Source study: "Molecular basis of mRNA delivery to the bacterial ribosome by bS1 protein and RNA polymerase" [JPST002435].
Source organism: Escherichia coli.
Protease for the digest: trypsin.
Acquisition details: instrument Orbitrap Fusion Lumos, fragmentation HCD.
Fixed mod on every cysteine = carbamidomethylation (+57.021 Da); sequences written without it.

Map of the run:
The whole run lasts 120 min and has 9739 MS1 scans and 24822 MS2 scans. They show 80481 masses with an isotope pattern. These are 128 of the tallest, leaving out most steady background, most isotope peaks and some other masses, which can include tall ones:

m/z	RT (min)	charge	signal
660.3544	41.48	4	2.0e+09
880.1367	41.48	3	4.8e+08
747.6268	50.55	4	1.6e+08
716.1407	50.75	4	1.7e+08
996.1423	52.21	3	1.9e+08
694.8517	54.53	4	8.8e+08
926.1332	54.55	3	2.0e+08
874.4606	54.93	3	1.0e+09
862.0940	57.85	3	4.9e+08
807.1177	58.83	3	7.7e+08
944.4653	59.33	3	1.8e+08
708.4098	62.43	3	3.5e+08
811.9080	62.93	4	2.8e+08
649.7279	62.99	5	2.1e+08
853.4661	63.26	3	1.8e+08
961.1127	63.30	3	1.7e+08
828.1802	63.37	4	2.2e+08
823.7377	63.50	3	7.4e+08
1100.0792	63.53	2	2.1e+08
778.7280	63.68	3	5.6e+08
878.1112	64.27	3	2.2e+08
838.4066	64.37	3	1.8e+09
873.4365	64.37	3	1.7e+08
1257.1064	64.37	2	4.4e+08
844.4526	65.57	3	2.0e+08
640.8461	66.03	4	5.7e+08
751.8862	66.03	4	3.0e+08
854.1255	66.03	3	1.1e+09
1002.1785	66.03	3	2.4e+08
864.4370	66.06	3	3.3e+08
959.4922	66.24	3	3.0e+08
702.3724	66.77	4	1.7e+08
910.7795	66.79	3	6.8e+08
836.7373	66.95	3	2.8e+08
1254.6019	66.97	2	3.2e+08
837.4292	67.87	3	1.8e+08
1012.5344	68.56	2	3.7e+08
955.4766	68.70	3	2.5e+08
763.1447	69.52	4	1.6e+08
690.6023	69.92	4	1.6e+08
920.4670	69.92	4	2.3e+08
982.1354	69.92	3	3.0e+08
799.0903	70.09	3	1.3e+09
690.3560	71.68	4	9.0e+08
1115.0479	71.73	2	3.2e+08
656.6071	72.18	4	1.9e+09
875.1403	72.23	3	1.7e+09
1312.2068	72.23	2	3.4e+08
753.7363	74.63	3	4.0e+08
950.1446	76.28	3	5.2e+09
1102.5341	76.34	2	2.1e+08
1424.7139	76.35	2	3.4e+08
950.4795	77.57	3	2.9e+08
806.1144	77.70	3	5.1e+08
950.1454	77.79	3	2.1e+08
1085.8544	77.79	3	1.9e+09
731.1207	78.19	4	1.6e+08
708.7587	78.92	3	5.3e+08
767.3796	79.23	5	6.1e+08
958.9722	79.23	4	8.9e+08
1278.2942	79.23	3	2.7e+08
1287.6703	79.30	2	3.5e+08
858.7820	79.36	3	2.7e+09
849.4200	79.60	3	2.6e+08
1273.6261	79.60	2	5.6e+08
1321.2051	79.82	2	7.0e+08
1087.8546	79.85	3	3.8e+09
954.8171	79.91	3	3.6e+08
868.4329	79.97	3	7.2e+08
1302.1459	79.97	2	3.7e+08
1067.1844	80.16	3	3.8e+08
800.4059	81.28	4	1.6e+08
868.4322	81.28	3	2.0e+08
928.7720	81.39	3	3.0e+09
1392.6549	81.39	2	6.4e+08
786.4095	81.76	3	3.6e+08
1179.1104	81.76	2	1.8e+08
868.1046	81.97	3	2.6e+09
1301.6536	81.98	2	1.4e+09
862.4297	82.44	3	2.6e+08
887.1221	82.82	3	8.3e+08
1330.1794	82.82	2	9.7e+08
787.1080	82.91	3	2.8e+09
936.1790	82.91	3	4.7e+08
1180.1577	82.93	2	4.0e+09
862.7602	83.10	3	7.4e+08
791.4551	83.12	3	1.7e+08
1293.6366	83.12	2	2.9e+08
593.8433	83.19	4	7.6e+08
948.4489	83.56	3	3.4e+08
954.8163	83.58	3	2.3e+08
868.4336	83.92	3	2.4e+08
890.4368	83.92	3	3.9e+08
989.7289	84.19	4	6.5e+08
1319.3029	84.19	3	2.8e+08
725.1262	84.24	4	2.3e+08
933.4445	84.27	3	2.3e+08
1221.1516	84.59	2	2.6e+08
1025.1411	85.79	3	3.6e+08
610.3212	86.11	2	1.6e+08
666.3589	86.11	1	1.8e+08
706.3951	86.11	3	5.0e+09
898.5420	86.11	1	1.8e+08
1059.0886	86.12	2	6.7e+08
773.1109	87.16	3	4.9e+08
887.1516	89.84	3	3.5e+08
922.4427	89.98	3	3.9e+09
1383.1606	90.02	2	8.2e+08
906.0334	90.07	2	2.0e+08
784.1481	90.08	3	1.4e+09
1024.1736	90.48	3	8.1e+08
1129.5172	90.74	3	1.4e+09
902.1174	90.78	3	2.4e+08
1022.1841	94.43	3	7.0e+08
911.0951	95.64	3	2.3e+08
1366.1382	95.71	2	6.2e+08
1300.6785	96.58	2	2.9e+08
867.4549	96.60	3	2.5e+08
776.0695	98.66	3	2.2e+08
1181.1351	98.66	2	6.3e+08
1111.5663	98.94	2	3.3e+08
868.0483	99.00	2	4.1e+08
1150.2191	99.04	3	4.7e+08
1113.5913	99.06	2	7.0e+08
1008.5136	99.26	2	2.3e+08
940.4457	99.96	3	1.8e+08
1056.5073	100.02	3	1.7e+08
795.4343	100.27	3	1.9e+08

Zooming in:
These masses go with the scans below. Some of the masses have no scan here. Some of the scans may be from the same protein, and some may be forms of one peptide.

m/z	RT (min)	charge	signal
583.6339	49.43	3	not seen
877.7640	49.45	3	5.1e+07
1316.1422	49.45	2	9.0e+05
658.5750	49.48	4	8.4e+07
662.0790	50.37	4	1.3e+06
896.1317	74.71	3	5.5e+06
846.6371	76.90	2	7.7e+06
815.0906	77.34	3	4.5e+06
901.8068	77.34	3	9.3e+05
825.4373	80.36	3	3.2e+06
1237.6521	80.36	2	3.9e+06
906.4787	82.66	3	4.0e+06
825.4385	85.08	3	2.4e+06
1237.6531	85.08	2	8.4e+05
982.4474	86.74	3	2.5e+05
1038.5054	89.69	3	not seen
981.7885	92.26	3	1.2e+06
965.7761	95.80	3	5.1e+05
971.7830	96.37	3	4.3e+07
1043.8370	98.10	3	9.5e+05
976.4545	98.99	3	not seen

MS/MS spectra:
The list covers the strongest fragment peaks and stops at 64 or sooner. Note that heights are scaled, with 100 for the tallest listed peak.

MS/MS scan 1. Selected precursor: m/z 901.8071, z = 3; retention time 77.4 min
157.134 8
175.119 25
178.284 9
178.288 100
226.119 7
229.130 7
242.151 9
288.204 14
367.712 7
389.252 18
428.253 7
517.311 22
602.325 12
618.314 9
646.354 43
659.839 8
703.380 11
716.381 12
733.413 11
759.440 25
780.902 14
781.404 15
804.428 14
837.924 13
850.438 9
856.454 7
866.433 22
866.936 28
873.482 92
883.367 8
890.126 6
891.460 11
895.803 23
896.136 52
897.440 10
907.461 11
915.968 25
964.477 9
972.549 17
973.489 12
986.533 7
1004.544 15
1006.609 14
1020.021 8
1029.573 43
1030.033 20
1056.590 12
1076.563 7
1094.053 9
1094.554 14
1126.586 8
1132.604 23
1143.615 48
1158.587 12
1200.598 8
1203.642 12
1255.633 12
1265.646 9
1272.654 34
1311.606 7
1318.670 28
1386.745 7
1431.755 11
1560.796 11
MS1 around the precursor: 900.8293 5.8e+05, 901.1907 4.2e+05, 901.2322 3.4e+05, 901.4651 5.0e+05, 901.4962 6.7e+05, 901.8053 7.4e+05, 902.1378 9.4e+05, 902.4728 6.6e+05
Candidate sequences:
#1 DKLAQFTSLQADLENGVNLEQTIR - 99%
Annotated peaks:
175.119 → y1
226.119 → b2-H2O
242.151 → internal-LQ
288.204 → y2
389.252 → y3
428.253 → b4
517.311 → y4
602.325 → b11^2
646.354 → y5
659.839 → b12^2
703.380 → b6
716.381 → b13^2
759.440 → y6
780.902 → b14^2
781.404 → b14^2 isotope
804.428 → b7
837.924 → b15^2
850.438 → y15^2
856.454 → y7-NH3
866.433 → b16^2
866.936 → b16^2 isotope
873.482 → y7
891.460 → b8
895.803 → p-H2O^3
896.136 → p-NH3^3
907.461 → b17-NH3^2
915.968 → b17^2
964.477 → b18-NH3^2
972.549 → y8
986.533 → b9-H2O
1004.544 → b9
1029.573 → y9
1094.053 → b20^2
1094.554 → b20^2 isotope
1126.586 → y10-NH3
1132.604 → b10
1143.615 → y10
1203.642 → b11
1255.633 → y11-NH3
1272.654 → y11
1318.670 → b12
1431.755 → b13
1560.796 → b14

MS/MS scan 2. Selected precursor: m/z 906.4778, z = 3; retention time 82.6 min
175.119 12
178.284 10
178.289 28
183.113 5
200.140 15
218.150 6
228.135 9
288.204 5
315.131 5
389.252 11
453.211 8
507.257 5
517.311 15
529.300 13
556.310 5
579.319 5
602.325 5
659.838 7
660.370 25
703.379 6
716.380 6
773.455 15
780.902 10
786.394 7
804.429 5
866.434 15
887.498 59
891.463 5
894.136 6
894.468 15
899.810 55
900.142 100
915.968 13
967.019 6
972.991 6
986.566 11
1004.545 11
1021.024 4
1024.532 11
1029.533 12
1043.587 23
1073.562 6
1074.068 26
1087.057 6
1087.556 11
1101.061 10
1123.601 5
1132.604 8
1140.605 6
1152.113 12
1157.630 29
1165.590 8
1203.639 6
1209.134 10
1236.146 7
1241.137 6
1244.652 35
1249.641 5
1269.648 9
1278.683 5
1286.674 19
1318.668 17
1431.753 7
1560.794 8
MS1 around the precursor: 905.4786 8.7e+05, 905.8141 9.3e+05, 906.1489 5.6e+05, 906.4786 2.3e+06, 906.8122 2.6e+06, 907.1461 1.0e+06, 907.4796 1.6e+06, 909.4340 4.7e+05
Compared with scan 1, this peptide measures about 14.01 Da heavier. The peaks in common include scan 1's b14, b14^2, b16^2, b17^2, y1, y2, y3 and y4. Moved by the same mass, divided by the ion's charge: that scan's b20^2 to 1101.061, y5 to 660.370, y6 to 773.455, y7 to 887.498, y8 to 986.566.
Candidate sequences:
#1 DKLAQFTSLQADLENGVNLE(me)QTIR - 90%
Annotated peaks:
175.119 → y1
200.140 → internal-NL-CO
228.135 → internal-NL
288.204 → y2
315.131 → internal-QAD
389.252 → y3
517.311 → y4
556.310 → b5
579.319 → y10^2
602.325 → b11^2
659.838 → b12^2
660.370 → y5
703.379 → b6
716.380 → b13^2
773.455 → y6
780.902 → b14^2
804.429 → b7
866.434 → b16^2
887.498 → y7
891.463 → b8
915.968 → b17^2
972.991 → b18^2
986.566 → y8
1004.545 → b9
1021.024 → b19-NH3^2
1029.533 → b19^2
1043.587 → y9
1101.061 → b20^2
1132.604 → b10
1140.605 → y10-NH3
1157.630 → y10
1203.639 → b11
1269.648 → y11-NH3
1286.674 → y11
1318.668 → b12
1431.753 → b13
1560.794 → b14

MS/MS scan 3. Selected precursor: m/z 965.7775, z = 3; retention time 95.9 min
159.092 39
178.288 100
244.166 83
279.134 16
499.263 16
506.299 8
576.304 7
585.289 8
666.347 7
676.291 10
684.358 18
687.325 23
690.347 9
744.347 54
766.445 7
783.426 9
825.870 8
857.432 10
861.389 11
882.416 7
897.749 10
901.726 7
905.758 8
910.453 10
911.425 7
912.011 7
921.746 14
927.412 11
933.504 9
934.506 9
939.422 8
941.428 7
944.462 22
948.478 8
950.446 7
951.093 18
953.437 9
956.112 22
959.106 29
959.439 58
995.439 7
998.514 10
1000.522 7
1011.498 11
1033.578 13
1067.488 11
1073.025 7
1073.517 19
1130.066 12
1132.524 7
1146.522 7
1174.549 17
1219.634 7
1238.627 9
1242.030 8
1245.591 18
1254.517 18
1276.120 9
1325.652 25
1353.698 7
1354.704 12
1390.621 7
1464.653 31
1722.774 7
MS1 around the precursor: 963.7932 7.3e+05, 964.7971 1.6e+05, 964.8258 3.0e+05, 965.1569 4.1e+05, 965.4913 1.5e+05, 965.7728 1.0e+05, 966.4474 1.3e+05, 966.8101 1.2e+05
Candidate sequences:
#1 TPEYDELFSGDPIWATESIGGMGLD(-h2o)GR - 35%
#2 none of these - 65%
Annotated peaks:
159.092 → W immonium
499.263 → y5
687.325 → y7
744.347 → y8
857.432 → y9
944.462 → y10
995.439 → b8
1174.549 → y12
1245.591 → y13
1254.517 → b11
1464.653 → b13

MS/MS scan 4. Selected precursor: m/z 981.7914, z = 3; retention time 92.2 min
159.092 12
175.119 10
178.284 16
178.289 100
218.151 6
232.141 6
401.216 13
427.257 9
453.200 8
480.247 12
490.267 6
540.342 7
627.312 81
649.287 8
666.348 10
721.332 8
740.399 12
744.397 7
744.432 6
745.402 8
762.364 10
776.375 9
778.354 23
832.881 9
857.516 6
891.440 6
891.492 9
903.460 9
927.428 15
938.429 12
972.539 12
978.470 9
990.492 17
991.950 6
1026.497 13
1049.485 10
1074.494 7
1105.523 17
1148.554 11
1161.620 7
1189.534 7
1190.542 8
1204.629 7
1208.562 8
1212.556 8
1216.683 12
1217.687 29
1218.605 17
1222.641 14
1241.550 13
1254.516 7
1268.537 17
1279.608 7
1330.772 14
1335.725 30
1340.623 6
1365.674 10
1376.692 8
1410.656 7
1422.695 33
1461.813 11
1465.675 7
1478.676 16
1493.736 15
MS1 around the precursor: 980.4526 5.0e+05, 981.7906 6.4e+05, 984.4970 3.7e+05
Candidate sequences:
#1 TPE(me)YDELFSGDPIWATESIGGM(ox)GLDGR - 15%
#2 TPEYDE(me)LFSGDPIWATESIGGM(ox)GLDGR - 15%
#3 TPEYDELFSGD(me)PIWATESIGGM(ox)GLDGR - 5%
#4 TPEYD(me)ELFSGDPIWATESIGGM(ox)GLDGR - 5%
#5 none of these - 60%
Annotated peaks under the best match:
159.092 → W immonium
175.119 → y1
232.141 → y2
721.332 → y7
778.354 → y8
891.440 → y9
978.470 → y10
1190.542 → y12-H2O
1208.562 → y12
1268.537 → b11
1279.608 → y13
1465.675 → y14
1478.676 → b13

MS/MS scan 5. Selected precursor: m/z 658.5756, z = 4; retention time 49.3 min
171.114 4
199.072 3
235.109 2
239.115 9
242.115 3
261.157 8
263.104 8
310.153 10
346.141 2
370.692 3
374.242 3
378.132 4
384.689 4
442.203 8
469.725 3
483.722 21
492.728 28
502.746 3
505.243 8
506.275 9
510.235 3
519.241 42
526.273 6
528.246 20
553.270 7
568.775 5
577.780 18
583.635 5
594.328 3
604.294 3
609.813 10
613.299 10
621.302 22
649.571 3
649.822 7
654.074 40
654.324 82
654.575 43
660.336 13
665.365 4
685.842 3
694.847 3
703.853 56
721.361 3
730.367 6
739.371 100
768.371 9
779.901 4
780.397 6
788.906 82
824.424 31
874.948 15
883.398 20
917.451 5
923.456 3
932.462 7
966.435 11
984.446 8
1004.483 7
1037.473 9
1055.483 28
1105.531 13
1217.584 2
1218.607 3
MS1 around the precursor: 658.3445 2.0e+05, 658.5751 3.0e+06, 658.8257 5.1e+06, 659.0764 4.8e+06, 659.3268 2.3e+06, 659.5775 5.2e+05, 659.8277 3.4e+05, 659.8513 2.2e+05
Candidate sequences:
#1 THAPVDFDTAVASTITSHDAGYINK - 99%
Annotated peaks:
171.114 → internal-AV
235.109 → internal-DF-CO
239.115 → b2
261.157 → y2
263.104 → internal-DF
310.153 → b3
374.242 → y3
378.132 → internal-DFD
384.689 → b7^2
442.203 → b8^2
483.722 → b9-H2O^2
492.728 → b9^2
502.746 → y9^2
506.275 → b5
519.241 → b10-H2O^2
526.273 → y15^3
528.246 → b10^2
553.270 → y10^2
568.775 → b11-H2O^2
577.780 → b11^2
583.635 → y17^3
594.328 → y5
604.294 → b12-H2O^2
609.813 → y11^2
613.299 → b12^2
621.302 → b6
654.074 → p-H2O^4
654.324 → p-NH3^4
654.575 → p-NH3^4 isotope
660.336 → y12^2
665.365 → y6
694.847 → y13-H2O^2
703.853 → y13^2
730.367 → y14-H2O^2
739.371 → y14^2
768.371 → b7
779.901 → y15-H2O^2
780.397 → y7
788.906 → y15^2
824.424 → y16^2
874.948 → y17^2
883.398 → b8
917.451 → y8
923.456 → y18-H2O^2
932.462 → y18^2
966.435 → b9-H2O
984.446 → b9
1004.483 → y9
1037.473 → b10-H2O
1055.483 → b10
1105.531 → y10
1218.607 → y11

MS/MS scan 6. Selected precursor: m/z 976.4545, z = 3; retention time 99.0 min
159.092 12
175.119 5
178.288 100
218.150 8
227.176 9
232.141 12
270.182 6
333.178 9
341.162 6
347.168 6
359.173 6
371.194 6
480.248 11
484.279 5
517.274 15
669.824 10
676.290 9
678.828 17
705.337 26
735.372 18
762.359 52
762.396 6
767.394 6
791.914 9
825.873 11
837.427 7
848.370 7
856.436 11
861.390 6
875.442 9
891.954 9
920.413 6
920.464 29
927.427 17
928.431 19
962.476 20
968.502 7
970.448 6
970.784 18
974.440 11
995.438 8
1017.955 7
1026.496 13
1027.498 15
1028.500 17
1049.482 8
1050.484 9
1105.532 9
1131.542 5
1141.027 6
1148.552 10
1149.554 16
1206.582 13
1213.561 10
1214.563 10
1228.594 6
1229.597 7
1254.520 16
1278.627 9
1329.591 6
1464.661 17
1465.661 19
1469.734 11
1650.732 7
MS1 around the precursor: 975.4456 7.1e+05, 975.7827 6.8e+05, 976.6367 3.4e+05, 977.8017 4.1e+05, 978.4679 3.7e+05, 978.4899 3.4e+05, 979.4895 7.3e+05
Candidate sequences:
#1 TPEYDELFSGDPIWATE(me)SIGGMGLDGR - 90%
Annotated peaks:
159.092 → W immonium
175.119 → y1
232.141 → y2
341.162 → internal-WAT-H2O
347.168 → y3
359.173 → internal-WAT
517.274 → y5
705.337 → y7
762.359 → y8
837.427 → y16^2
848.370 → b7
875.442 → y9
962.476 → y10
970.448 → p-H2O^3
970.784 → p-NH3^3
995.438 → b8
1105.532 → y11
1206.582 → y12
1254.520 → b11
1464.661 → b13
1465.661 → b13 isotope
1650.732 → b14

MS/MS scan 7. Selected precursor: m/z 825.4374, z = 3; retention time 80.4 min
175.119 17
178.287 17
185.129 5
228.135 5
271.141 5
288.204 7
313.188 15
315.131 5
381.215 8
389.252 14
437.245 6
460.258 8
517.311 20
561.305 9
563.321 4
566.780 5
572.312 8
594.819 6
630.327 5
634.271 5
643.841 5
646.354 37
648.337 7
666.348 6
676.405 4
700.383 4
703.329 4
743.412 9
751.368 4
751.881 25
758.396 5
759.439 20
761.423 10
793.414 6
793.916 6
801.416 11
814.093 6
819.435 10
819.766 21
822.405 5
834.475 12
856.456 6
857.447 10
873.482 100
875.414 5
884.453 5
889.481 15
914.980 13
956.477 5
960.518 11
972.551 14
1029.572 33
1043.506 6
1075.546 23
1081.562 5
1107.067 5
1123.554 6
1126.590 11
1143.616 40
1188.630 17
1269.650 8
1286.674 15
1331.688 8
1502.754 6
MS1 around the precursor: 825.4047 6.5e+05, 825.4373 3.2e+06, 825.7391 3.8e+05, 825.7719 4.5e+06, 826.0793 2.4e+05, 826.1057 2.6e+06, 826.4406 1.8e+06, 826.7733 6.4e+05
Against scan 2, this peptide measures about 243.12 Da lighter. Recurring here: that scan's y1, y2, y3, y4 and y11. Shifted by that mass: that scan's b5 to 313.188 (b3 here), b6 to 460.258 (b4 here), b7 to 561.305 (b5 here), b8 to 648.337 (b6 here), b9 to 761.423 (b7 here).
Candidate sequences:
#1 LAQFTSLQADLE(me)NGVNLEQTIR - 90%
Annotated peaks:
175.119 → y1
185.129 → b2
228.135 → internal-NL
271.141 → internal-NGV
288.204 → y2
313.188 → b3
315.131 → internal-QAD
389.252 → y3
437.245 → y7^2
460.258 → b4
517.311 → y4
561.305 → b5
572.312 → y10^2
630.327 → b6-H2O
643.841 → y11^2
646.354 → y5
648.337 → b6
700.383 → y12^2
743.412 → b7-H2O
759.439 → y6
761.423 → b7
793.414 → y14^2
793.916 → y14^2 isotope
819.435 → p-H2O^3
819.766 → p-NH3^3
856.456 → y7-NH3
857.447 → y15^2
873.482 → y7
889.481 → b8
960.518 → b9
972.551 → y8
1029.572 → y9
1075.546 → b10
1081.562 → y19^2
1126.590 → y10-NH3
1143.616 → y10
1188.630 → b11
1269.650 → y11-NH3
1286.674 → y11
1331.688 → b12
1502.754 → b14

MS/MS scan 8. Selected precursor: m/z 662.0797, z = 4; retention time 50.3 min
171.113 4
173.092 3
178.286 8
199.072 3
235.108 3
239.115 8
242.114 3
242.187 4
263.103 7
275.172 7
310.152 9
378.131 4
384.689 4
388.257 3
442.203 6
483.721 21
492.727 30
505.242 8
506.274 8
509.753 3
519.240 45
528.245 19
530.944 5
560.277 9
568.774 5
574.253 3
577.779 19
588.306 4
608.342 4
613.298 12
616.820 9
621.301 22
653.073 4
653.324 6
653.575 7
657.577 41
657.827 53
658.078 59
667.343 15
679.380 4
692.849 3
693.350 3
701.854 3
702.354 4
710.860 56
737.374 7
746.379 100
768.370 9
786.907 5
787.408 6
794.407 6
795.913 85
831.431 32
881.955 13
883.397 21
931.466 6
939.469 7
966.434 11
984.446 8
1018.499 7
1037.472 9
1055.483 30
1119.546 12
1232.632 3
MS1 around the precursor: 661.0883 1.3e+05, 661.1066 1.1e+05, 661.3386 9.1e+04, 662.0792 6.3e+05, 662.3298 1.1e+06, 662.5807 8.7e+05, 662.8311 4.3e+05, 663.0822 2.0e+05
Candidate sequences: unidentified

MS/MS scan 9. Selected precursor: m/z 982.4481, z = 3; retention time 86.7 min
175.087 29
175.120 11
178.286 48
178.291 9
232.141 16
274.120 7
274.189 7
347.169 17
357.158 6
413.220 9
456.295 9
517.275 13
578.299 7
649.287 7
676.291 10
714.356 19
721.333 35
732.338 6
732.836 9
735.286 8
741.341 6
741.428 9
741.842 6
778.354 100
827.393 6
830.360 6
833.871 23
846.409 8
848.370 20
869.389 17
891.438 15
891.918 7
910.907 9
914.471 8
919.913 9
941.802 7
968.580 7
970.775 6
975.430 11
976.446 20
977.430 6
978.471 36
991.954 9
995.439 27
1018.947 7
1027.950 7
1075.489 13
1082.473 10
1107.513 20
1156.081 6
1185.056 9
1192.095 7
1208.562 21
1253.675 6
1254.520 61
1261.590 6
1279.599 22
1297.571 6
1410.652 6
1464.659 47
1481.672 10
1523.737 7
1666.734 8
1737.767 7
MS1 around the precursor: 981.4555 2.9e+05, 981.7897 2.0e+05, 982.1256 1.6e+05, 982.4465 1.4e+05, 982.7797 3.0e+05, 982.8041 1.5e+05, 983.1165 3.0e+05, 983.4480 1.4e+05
Relative to scan 6, this peptide measures about 17.98 Da heavier. The peaks in common include that scan's b7, b8, b11, b13, y1, y2, y3 and y5. Shifted by that mass, divided by the ion's charge: scan 6's y16^2 to 846.409.
Candidate sequences:
#1 TPEYDELFSGDPIW(ox)ATESIGGM(ox)GLDGR - 85%
#2 PTEYDELFSGDPIW(ox)ATESIGGM(ox)GLDGR - 5%
Annotated peaks under the best match:
175.120 → y1
232.141 → y2
274.120 → internal-W(ox)A
347.169 → y3
413.220 → internal-PIW(ox)
517.275 → y5
714.356 → y8-CH4SO
721.333 → y7
732.338 → y14-H2O^2
732.836 → y14-H2O^2 isotope
735.286 → b6
741.341 → y14^2
741.842 → y14^2 isotope
778.354 → y8
830.360 → b7-H2O
846.409 → y16^2
848.370 → b7
891.438 → y9
914.471 → y10-CH4SO
976.446 → p-H2O^3
977.430 → b8-H2O
978.471 → y10
995.439 → b8
1082.473 → b9
1107.513 → y11
1208.562 → y12
1254.520 → b11
1261.590 → y13-H2O
1279.599 → y13
1464.659 → b13
1481.672 → y14
1666.734 → b14
1737.767 → b15

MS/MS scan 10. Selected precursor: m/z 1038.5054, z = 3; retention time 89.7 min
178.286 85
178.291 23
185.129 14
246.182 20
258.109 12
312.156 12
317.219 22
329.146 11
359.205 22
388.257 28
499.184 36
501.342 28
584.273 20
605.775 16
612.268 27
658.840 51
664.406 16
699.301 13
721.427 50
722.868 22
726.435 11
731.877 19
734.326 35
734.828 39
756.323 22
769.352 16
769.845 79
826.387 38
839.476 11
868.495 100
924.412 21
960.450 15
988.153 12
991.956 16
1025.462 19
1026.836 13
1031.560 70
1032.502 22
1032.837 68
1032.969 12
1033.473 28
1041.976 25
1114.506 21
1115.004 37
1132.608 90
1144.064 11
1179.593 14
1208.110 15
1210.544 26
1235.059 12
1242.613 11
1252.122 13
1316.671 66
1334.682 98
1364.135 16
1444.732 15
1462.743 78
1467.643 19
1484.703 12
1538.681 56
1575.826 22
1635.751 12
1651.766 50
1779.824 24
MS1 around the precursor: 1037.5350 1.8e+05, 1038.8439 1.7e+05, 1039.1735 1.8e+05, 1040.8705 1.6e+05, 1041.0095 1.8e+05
Candidate sequences:
#1 YGYDISGPATNAQEAIQW(ox)TYFGYLAAVK - 90%
Annotated peaks:
185.129 → internal-AI
246.182 → y2
258.109 → internal-QE
317.219 → y3
329.146 → internal-AQE
388.257 → y4
499.184 → b4
501.342 → y5
584.273 → a5
612.268 → b5
658.840 → y11-H2O^2
664.406 → y6
699.301 → b6
721.427 → y7
722.868 → y12-H2O^2
731.877 → y12^2
756.323 → b7
868.495 → y8
924.412 → b9
1025.462 → b10
1031.560 → y9
1032.502 → p-H2O^3
1032.837 → p-NH3^3
1132.608 → y10
1179.593 → y21^2
1208.110 → y22^2
1210.544 → b12
1242.613 → y23-H2O^2
1316.671 → y11-H2O
1334.682 → y11
1444.732 → y12-H2O
1462.743 → y12
1467.643 → b14
1538.681 → b15
1575.826 → y13
1651.766 → b16
1779.824 → b17

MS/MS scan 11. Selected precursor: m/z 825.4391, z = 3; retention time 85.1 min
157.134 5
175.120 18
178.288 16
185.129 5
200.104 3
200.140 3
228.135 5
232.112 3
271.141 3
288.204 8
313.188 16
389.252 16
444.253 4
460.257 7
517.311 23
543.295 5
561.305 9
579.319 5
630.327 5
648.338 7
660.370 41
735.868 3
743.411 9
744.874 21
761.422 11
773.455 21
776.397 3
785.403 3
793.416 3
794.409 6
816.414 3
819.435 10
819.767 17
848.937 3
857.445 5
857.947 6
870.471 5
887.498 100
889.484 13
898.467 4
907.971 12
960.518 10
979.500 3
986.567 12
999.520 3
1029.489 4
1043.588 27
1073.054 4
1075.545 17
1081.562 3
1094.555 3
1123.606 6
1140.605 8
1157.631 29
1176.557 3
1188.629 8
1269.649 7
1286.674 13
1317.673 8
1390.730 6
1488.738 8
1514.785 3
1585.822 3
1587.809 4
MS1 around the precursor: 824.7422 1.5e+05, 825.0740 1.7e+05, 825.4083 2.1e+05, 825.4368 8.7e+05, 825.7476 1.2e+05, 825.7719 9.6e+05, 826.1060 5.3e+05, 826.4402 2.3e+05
The same precursor as scan 7, but 5 min later. A modification may sit on another residue here, which would move the fragments between the two sites. The peaks in common include scan 7's y1, y2, y3, y4, y11, y14^2, y15^2 and y19^2.
Candidate sequences:
#1 LAQFTSLQADLENGVNLE(me)QTIR - 90%
Annotated peaks:
157.134 → a2
175.120 → y1
185.129 → b2
200.104 → internal-AQ
200.140 → internal-NL-CO
228.135 → internal-NL
271.141 → internal-NGV
288.204 → y2
313.188 → b3
389.252 → y3
444.253 → y7^2
460.257 → b4
517.311 → y4
543.295 → b5-H2O
561.305 → b5
579.319 → y10^2
630.327 → b6-H2O
648.338 → b6
660.370 → y5
743.411 → b7-H2O
761.422 → b7
773.455 → y6
793.416 → y14^2
819.435 → p-H2O^3
819.767 → p-NH3^3
848.937 → y15-NH3^2
857.445 → y15^2
857.947 → y15^2 isotope
870.471 → y7-NH3
887.498 → y7
889.484 → b8
960.518 → b9
986.567 → y8
999.520 → y18-NH3^2
1043.588 → y9
1073.054 → y19-NH3^2
1075.545 → b10
1081.562 → y19^2
1140.605 → y10-NH3
1157.631 → y10
1188.629 → b11
1269.649 → y11-NH3
1286.674 → y11
1317.673 → b12
1488.738 → b14
1514.785 → y13
1585.822 → y14
1587.809 → b15

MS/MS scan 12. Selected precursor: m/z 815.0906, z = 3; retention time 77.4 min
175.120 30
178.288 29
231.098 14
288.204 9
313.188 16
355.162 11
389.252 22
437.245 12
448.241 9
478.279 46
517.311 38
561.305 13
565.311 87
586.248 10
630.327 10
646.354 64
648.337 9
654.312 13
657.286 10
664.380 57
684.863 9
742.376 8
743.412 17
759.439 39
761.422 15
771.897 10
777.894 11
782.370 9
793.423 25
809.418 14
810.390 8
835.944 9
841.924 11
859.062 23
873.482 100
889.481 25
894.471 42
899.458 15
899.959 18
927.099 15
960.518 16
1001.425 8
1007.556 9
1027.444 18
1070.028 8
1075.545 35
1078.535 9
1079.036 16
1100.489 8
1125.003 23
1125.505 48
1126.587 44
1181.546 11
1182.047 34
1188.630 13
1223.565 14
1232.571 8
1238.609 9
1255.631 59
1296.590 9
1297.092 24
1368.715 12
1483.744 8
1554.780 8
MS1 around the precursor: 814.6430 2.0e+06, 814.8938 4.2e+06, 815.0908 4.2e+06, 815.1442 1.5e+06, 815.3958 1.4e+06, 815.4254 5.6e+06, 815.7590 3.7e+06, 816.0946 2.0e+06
Against scan 7, this peptide measures about 31.04 Da lighter. The peaks in common include scan 7's y1, y2, y3, y4, y5, y6, y7 and y7^2. Shifted by that mass, divided by the ion's charge: that scan's y11 to 1255.631, y12^2 to 684.863, y14^2 to 777.894, y15^2 to 841.924.
Candidate sequences:
#1 LAQFTSLQADLEN(-nh3)GVNLEQTIR - 70%
#2 none of these - 30%
Annotated peaks:
175.120 → y1
288.204 → y2
313.188 → b3
389.252 → y3
437.245 → y7^2
517.311 → y4
561.305 → b5
630.327 → b6-H2O
646.354 → y5
648.337 → b6
684.863 → y12^2
742.376 → y13^2
743.412 → b7-H2O
759.439 → y6
761.422 → b7
777.894 → y14^2
809.418 → p-NH3^3
841.924 → y15^2
873.482 → y7
889.481 → b8
960.518 → b9
1075.545 → b10
1126.587 → y10
1188.630 → b11
1238.609 → y11-NH3
1255.631 → y11
1368.715 → y12
1483.744 → y13
1554.780 → y14

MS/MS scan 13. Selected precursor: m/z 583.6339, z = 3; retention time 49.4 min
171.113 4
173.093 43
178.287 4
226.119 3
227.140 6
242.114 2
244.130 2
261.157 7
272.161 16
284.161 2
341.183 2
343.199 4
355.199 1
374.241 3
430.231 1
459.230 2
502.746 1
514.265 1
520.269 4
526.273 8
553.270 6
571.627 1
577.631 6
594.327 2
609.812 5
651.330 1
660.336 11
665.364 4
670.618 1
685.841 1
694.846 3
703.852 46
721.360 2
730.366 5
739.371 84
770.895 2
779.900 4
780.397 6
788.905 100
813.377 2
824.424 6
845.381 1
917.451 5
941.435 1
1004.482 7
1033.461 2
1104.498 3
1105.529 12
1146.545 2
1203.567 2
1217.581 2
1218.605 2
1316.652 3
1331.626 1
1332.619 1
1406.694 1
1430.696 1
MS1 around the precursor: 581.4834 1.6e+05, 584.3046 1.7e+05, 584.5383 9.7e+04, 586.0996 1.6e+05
Against scan 5, this peptide measures about 882.39 Da lighter. Recurring here: that scan's y11, y11^2, y12^2, y13^2, y14^2, y15^2, y15^3 and y16^2. Moved by the same mass: scan 5's b10 to 173.093 (b2 here).
Candidate sequences:
#1 TAVASTITSHDAGYINK - 99%
Annotated peaks:
171.113 → internal-AV
173.093 → b2
244.130 → y2-NH3
261.157 → y2
272.161 → b3
343.199 → b4
374.241 → y3
430.231 → b5
459.230 → y8^2
502.746 → y9^2
526.273 → y15^3
553.270 → y10^2
577.631 → p-H2O^3
594.327 → y5
609.812 → y11^2
651.330 → y12-H2O^2
660.336 → y12^2
665.364 → y6
694.846 → y13-H2O^2
703.852 → y13^2
730.366 → y14-H2O^2
739.371 → y14^2
779.900 → y15-H2O^2
780.397 → y7
788.905 → y15^2
824.424 → y16^2
917.451 → y8
1004.482 → y9
1105.529 → y10
1218.605 → y11
1406.694 → y13

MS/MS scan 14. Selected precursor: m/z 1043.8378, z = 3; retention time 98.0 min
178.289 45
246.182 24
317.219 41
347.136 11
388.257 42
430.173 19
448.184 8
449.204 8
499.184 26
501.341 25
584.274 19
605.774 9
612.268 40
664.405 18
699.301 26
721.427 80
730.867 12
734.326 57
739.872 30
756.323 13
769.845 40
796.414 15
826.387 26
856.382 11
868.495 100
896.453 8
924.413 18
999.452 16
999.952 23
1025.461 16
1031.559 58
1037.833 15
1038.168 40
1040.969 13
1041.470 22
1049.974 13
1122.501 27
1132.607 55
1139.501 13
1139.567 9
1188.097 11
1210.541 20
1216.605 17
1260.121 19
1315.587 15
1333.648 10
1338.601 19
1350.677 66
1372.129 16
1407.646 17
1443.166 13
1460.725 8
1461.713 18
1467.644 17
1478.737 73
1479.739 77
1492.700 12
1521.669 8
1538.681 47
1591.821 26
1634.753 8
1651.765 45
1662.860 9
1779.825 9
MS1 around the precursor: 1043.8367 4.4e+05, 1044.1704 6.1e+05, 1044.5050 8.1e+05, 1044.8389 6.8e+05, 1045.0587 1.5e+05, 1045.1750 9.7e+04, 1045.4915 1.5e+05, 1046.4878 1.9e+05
Against scan 10, the neutral mass is about 16.00 Da heavier. The peaks in common include scan 10's y3, y4, y5, y6, y7, y8, y9 and y10. Moved by the same mass, divided by the ion's charge: that scan's y11 to 1350.677, y12 to 1478.737, y12^2 to 739.872, y13 to 1591.821.
Candidate sequences:
#1 YGYDISGPATNAQEAIQW(diox)TYFGYLAAVK - 90%
Annotated peaks:
246.182 → y2
317.219 → y3
347.136 → internal-QW(diox)
388.257 → y4
430.173 → internal-QW(diox)T-H2O
448.184 → internal-QW(diox)T
449.204 → internal-GYDI
499.184 → b4
501.341 → y5
584.274 → a5
612.268 → b5
664.405 → y6
699.301 → b6
721.427 → y7
730.867 → y12-H2O^2
739.872 → y12^2
756.323 → b7
796.414 → y13^2
868.495 → y8
896.453 → y15^2
924.413 → b9
1025.461 → b10
1031.559 → y9
1037.833 → p-H2O^3
1038.168 → p-NH3^3
1132.607 → y10
1139.501 → b11
1210.541 → b12
1333.648 → y11-NH3
1338.601 → b13
1350.677 → y11
1460.725 → y12-H2O
1461.713 → y12-NH3
1467.644 → b14
1478.737 → y12
1479.739 → y12 isotope
1538.681 → b15
1591.821 → y13
1634.753 → b16-NH3
1651.765 → b16
1662.860 → y14
1779.825 → b17

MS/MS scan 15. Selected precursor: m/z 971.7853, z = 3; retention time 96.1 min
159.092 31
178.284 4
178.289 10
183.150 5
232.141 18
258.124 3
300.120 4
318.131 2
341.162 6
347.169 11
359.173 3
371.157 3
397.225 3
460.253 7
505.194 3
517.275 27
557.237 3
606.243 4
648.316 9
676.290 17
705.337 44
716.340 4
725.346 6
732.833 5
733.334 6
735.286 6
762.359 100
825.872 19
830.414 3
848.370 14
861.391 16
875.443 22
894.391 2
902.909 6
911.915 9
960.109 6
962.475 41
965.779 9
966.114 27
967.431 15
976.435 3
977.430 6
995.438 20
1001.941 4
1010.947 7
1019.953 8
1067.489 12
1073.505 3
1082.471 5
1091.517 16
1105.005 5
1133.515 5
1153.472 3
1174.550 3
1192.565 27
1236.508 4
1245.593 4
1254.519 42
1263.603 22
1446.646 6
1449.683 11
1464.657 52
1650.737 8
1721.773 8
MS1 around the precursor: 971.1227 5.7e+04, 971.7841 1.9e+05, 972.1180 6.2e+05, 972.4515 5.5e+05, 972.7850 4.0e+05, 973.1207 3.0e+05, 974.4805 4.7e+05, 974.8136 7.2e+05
Relative to scan 6, the neutral mass is about 14.01 Da lighter. Recurring here: scan 6's b14, y2, y3, y5, y7, y8, y9 and y10. Shifted by that mass, divided by the ion's charge: that scan's y11 to 1091.517, y12 to 1192.565, y16^2 to 830.414.
Candidate sequences:
#1 TPEYDELFSGDPIWATESIGGMGLDGR - 85%
#2 PTEYDELFSGDPIWATESIGGMGLDGR - 15%
Annotated peaks under the best match:
159.092 → W immonium
232.141 → y2
258.124 → internal-WA
300.120 → internal-TES-H2O
318.131 → internal-TES
341.162 → internal-WAT-H2O
347.169 → y3
359.173 → internal-WAT
397.225 → internal-PIW
460.253 → y4
505.194 → internal-PEYD
517.275 → y5
606.243 → b5
648.316 → y6
705.337 → y7
716.340 → y14-H2O^2
725.346 → y14^2
735.286 → b6
762.359 → y8
830.414 → y16^2
848.370 → b7
875.443 → y9
962.475 → y10
965.779 → p-H2O^3
966.114 → p-NH3^3
977.430 → b8-H2O
995.438 → b8
1073.505 → y11-H2O
1082.471 → b9
1091.517 → y11
1174.550 → y12-H2O
1192.565 → y12
1236.508 → b11-H2O
1245.593 → y13-H2O
1254.519 → b11
1263.603 → y13
1446.646 → b13-H2O
1449.683 → y14
1464.657 → b13
1650.737 → b14
1721.773 → b15

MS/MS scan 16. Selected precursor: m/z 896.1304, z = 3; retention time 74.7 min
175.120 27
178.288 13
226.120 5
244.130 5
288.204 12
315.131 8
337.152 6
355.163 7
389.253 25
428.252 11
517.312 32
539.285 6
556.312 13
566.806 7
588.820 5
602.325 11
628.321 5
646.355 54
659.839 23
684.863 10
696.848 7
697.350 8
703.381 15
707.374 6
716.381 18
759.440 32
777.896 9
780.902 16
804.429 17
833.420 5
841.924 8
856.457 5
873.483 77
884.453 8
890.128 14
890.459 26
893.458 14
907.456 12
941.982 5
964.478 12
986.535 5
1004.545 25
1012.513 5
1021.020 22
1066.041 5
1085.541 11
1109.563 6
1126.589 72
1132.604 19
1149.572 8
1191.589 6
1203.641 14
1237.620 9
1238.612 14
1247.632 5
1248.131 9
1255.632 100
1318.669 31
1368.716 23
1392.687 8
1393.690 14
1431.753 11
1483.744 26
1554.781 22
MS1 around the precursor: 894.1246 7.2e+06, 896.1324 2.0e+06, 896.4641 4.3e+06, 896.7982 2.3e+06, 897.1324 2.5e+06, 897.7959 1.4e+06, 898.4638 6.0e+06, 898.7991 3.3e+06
Compared with scan 1, this peptide measures about 17.03 Da lighter. Shared peaks include scan 1's b14^2, y1, y2, y3, y4, y5, y6 and y7. Shifted by that mass, divided by the ion's charge: scan 1's b17^2 to 907.456, b20^2 to 1085.541, y10 to 1126.589, y11 to 1255.632, y15^2 to 841.924.
Candidate sequences:
#1 DKLAQFTSLQADLEN(-nh3)GVNLEQTIR - 70%
#2 none of these - 30%
Annotated peaks:
175.120 → y1
226.120 → b2-H2O
244.130 → b2
288.204 → y2
315.131 → internal-QAD
389.253 → y3
428.252 → b4
517.312 → y4
539.285 → b5-NH3
556.312 → b5
566.806 → b10^2
602.325 → b11^2
628.321 → y11^2
646.355 → y5
659.839 → b12^2
684.863 → y12^2
703.381 → b6
707.374 → b13-H2O^2
716.381 → b13^2
759.440 → y6
777.896 → y14^2
780.902 → b14^2
804.429 → b7
841.924 → y15^2
856.457 → y7-NH3
873.483 → y7
890.128 → p-H2O^3
890.459 → p-NH3^3
907.456 → b17^2
941.982 → y17^2
964.478 → b18^2
986.535 → b9-H2O
1004.545 → b9
1012.513 → b19-NH3^2
1021.020 → b19^2
1066.041 → y19^2
1085.541 → b20^2
1109.563 → y10-NH3
1126.589 → y10
1132.604 → b10
1149.572 → b21^2
1191.589 → b22-NH3^2
1203.641 → b11
1237.620 → y11-H2O
1238.612 → y11-NH3
1247.632 → b23-H2O^2
1248.131 → b23-NH3^2
1255.632 → y11
1318.669 → b12
1368.716 → y12
1431.753 → b13
1483.744 → y13
1554.781 → y14

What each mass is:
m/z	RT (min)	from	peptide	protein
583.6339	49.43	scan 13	TAVASTITSHDAGYINK	pflB
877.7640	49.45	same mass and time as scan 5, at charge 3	THAPVDFDTAVASTITSHDAGYINK	pflB
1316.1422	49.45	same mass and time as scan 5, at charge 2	THAPVDFDTAVASTITSHDAGYINK	pflB
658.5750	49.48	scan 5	THAPVDFDTAVASTITSHDAGYINK	pflB
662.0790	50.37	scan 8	no label	-
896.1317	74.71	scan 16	DKLAQFTSLQADLEN(-nh3)GVNLEQTIR (uncertain)	pflB, if the peptide is right
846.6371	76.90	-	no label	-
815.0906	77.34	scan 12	LAQFTSLQADLEN(-nh3)GVNLEQTIR (uncertain)	pflB, if the peptide is right
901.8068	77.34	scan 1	DKLAQFTSLQADLENGVNLEQTIR	pflB
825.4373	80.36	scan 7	LAQFTSLQADLE(me)NGVNLEQTIR	pflB
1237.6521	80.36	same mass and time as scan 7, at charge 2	LAQFTSLQADLE(me)NGVNLEQTIR	pflB
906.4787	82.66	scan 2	DKLAQFTSLQADLENGVNLE(me)QTIR	pflB
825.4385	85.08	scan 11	LAQFTSLQADLENGVNLE(me)QTIR	pflB
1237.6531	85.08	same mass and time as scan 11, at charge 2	LAQFTSLQADLENGVNLE(me)QTIR	pflB
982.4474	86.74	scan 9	TPEYDELFSGDPIW(ox)ATESIGGM(ox)GLDGR	pflB
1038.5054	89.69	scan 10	YGYDISGPATNAQEAIQW(ox)TYFGYLAAVK	pflB
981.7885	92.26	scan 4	TPE(me)YDELFSGDPIWATESIGGM(ox)GLDGR (only a guess)	pflB, if the peptide is right
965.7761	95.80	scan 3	TPEYDELFSGDPIWATESIGGMGLD(-h2o)GR (only a guess)	pflB, if the peptide is right
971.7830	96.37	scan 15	TPEYDELFSGDPIWATESIGGMGLDGR	pflB
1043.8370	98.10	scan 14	YGYDISGPATNAQEAIQW(diox)TYFGYLAAVK	pflB
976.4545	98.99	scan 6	TPEYDELFSGDPIWATE(me)SIGGMGLDGR	pflB

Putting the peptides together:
- Scans 1, 2, 5, 6, 7, 9, 10, 11, 13, 14 and 15: 6 peptides of Formate acetyltransferase 1 (pflB, P09373). These scans cover residues 68-92, 196-219, 241-268 and 321-347 of its 760 residues. Scans 3, 4, 12 and 16 may belong here too.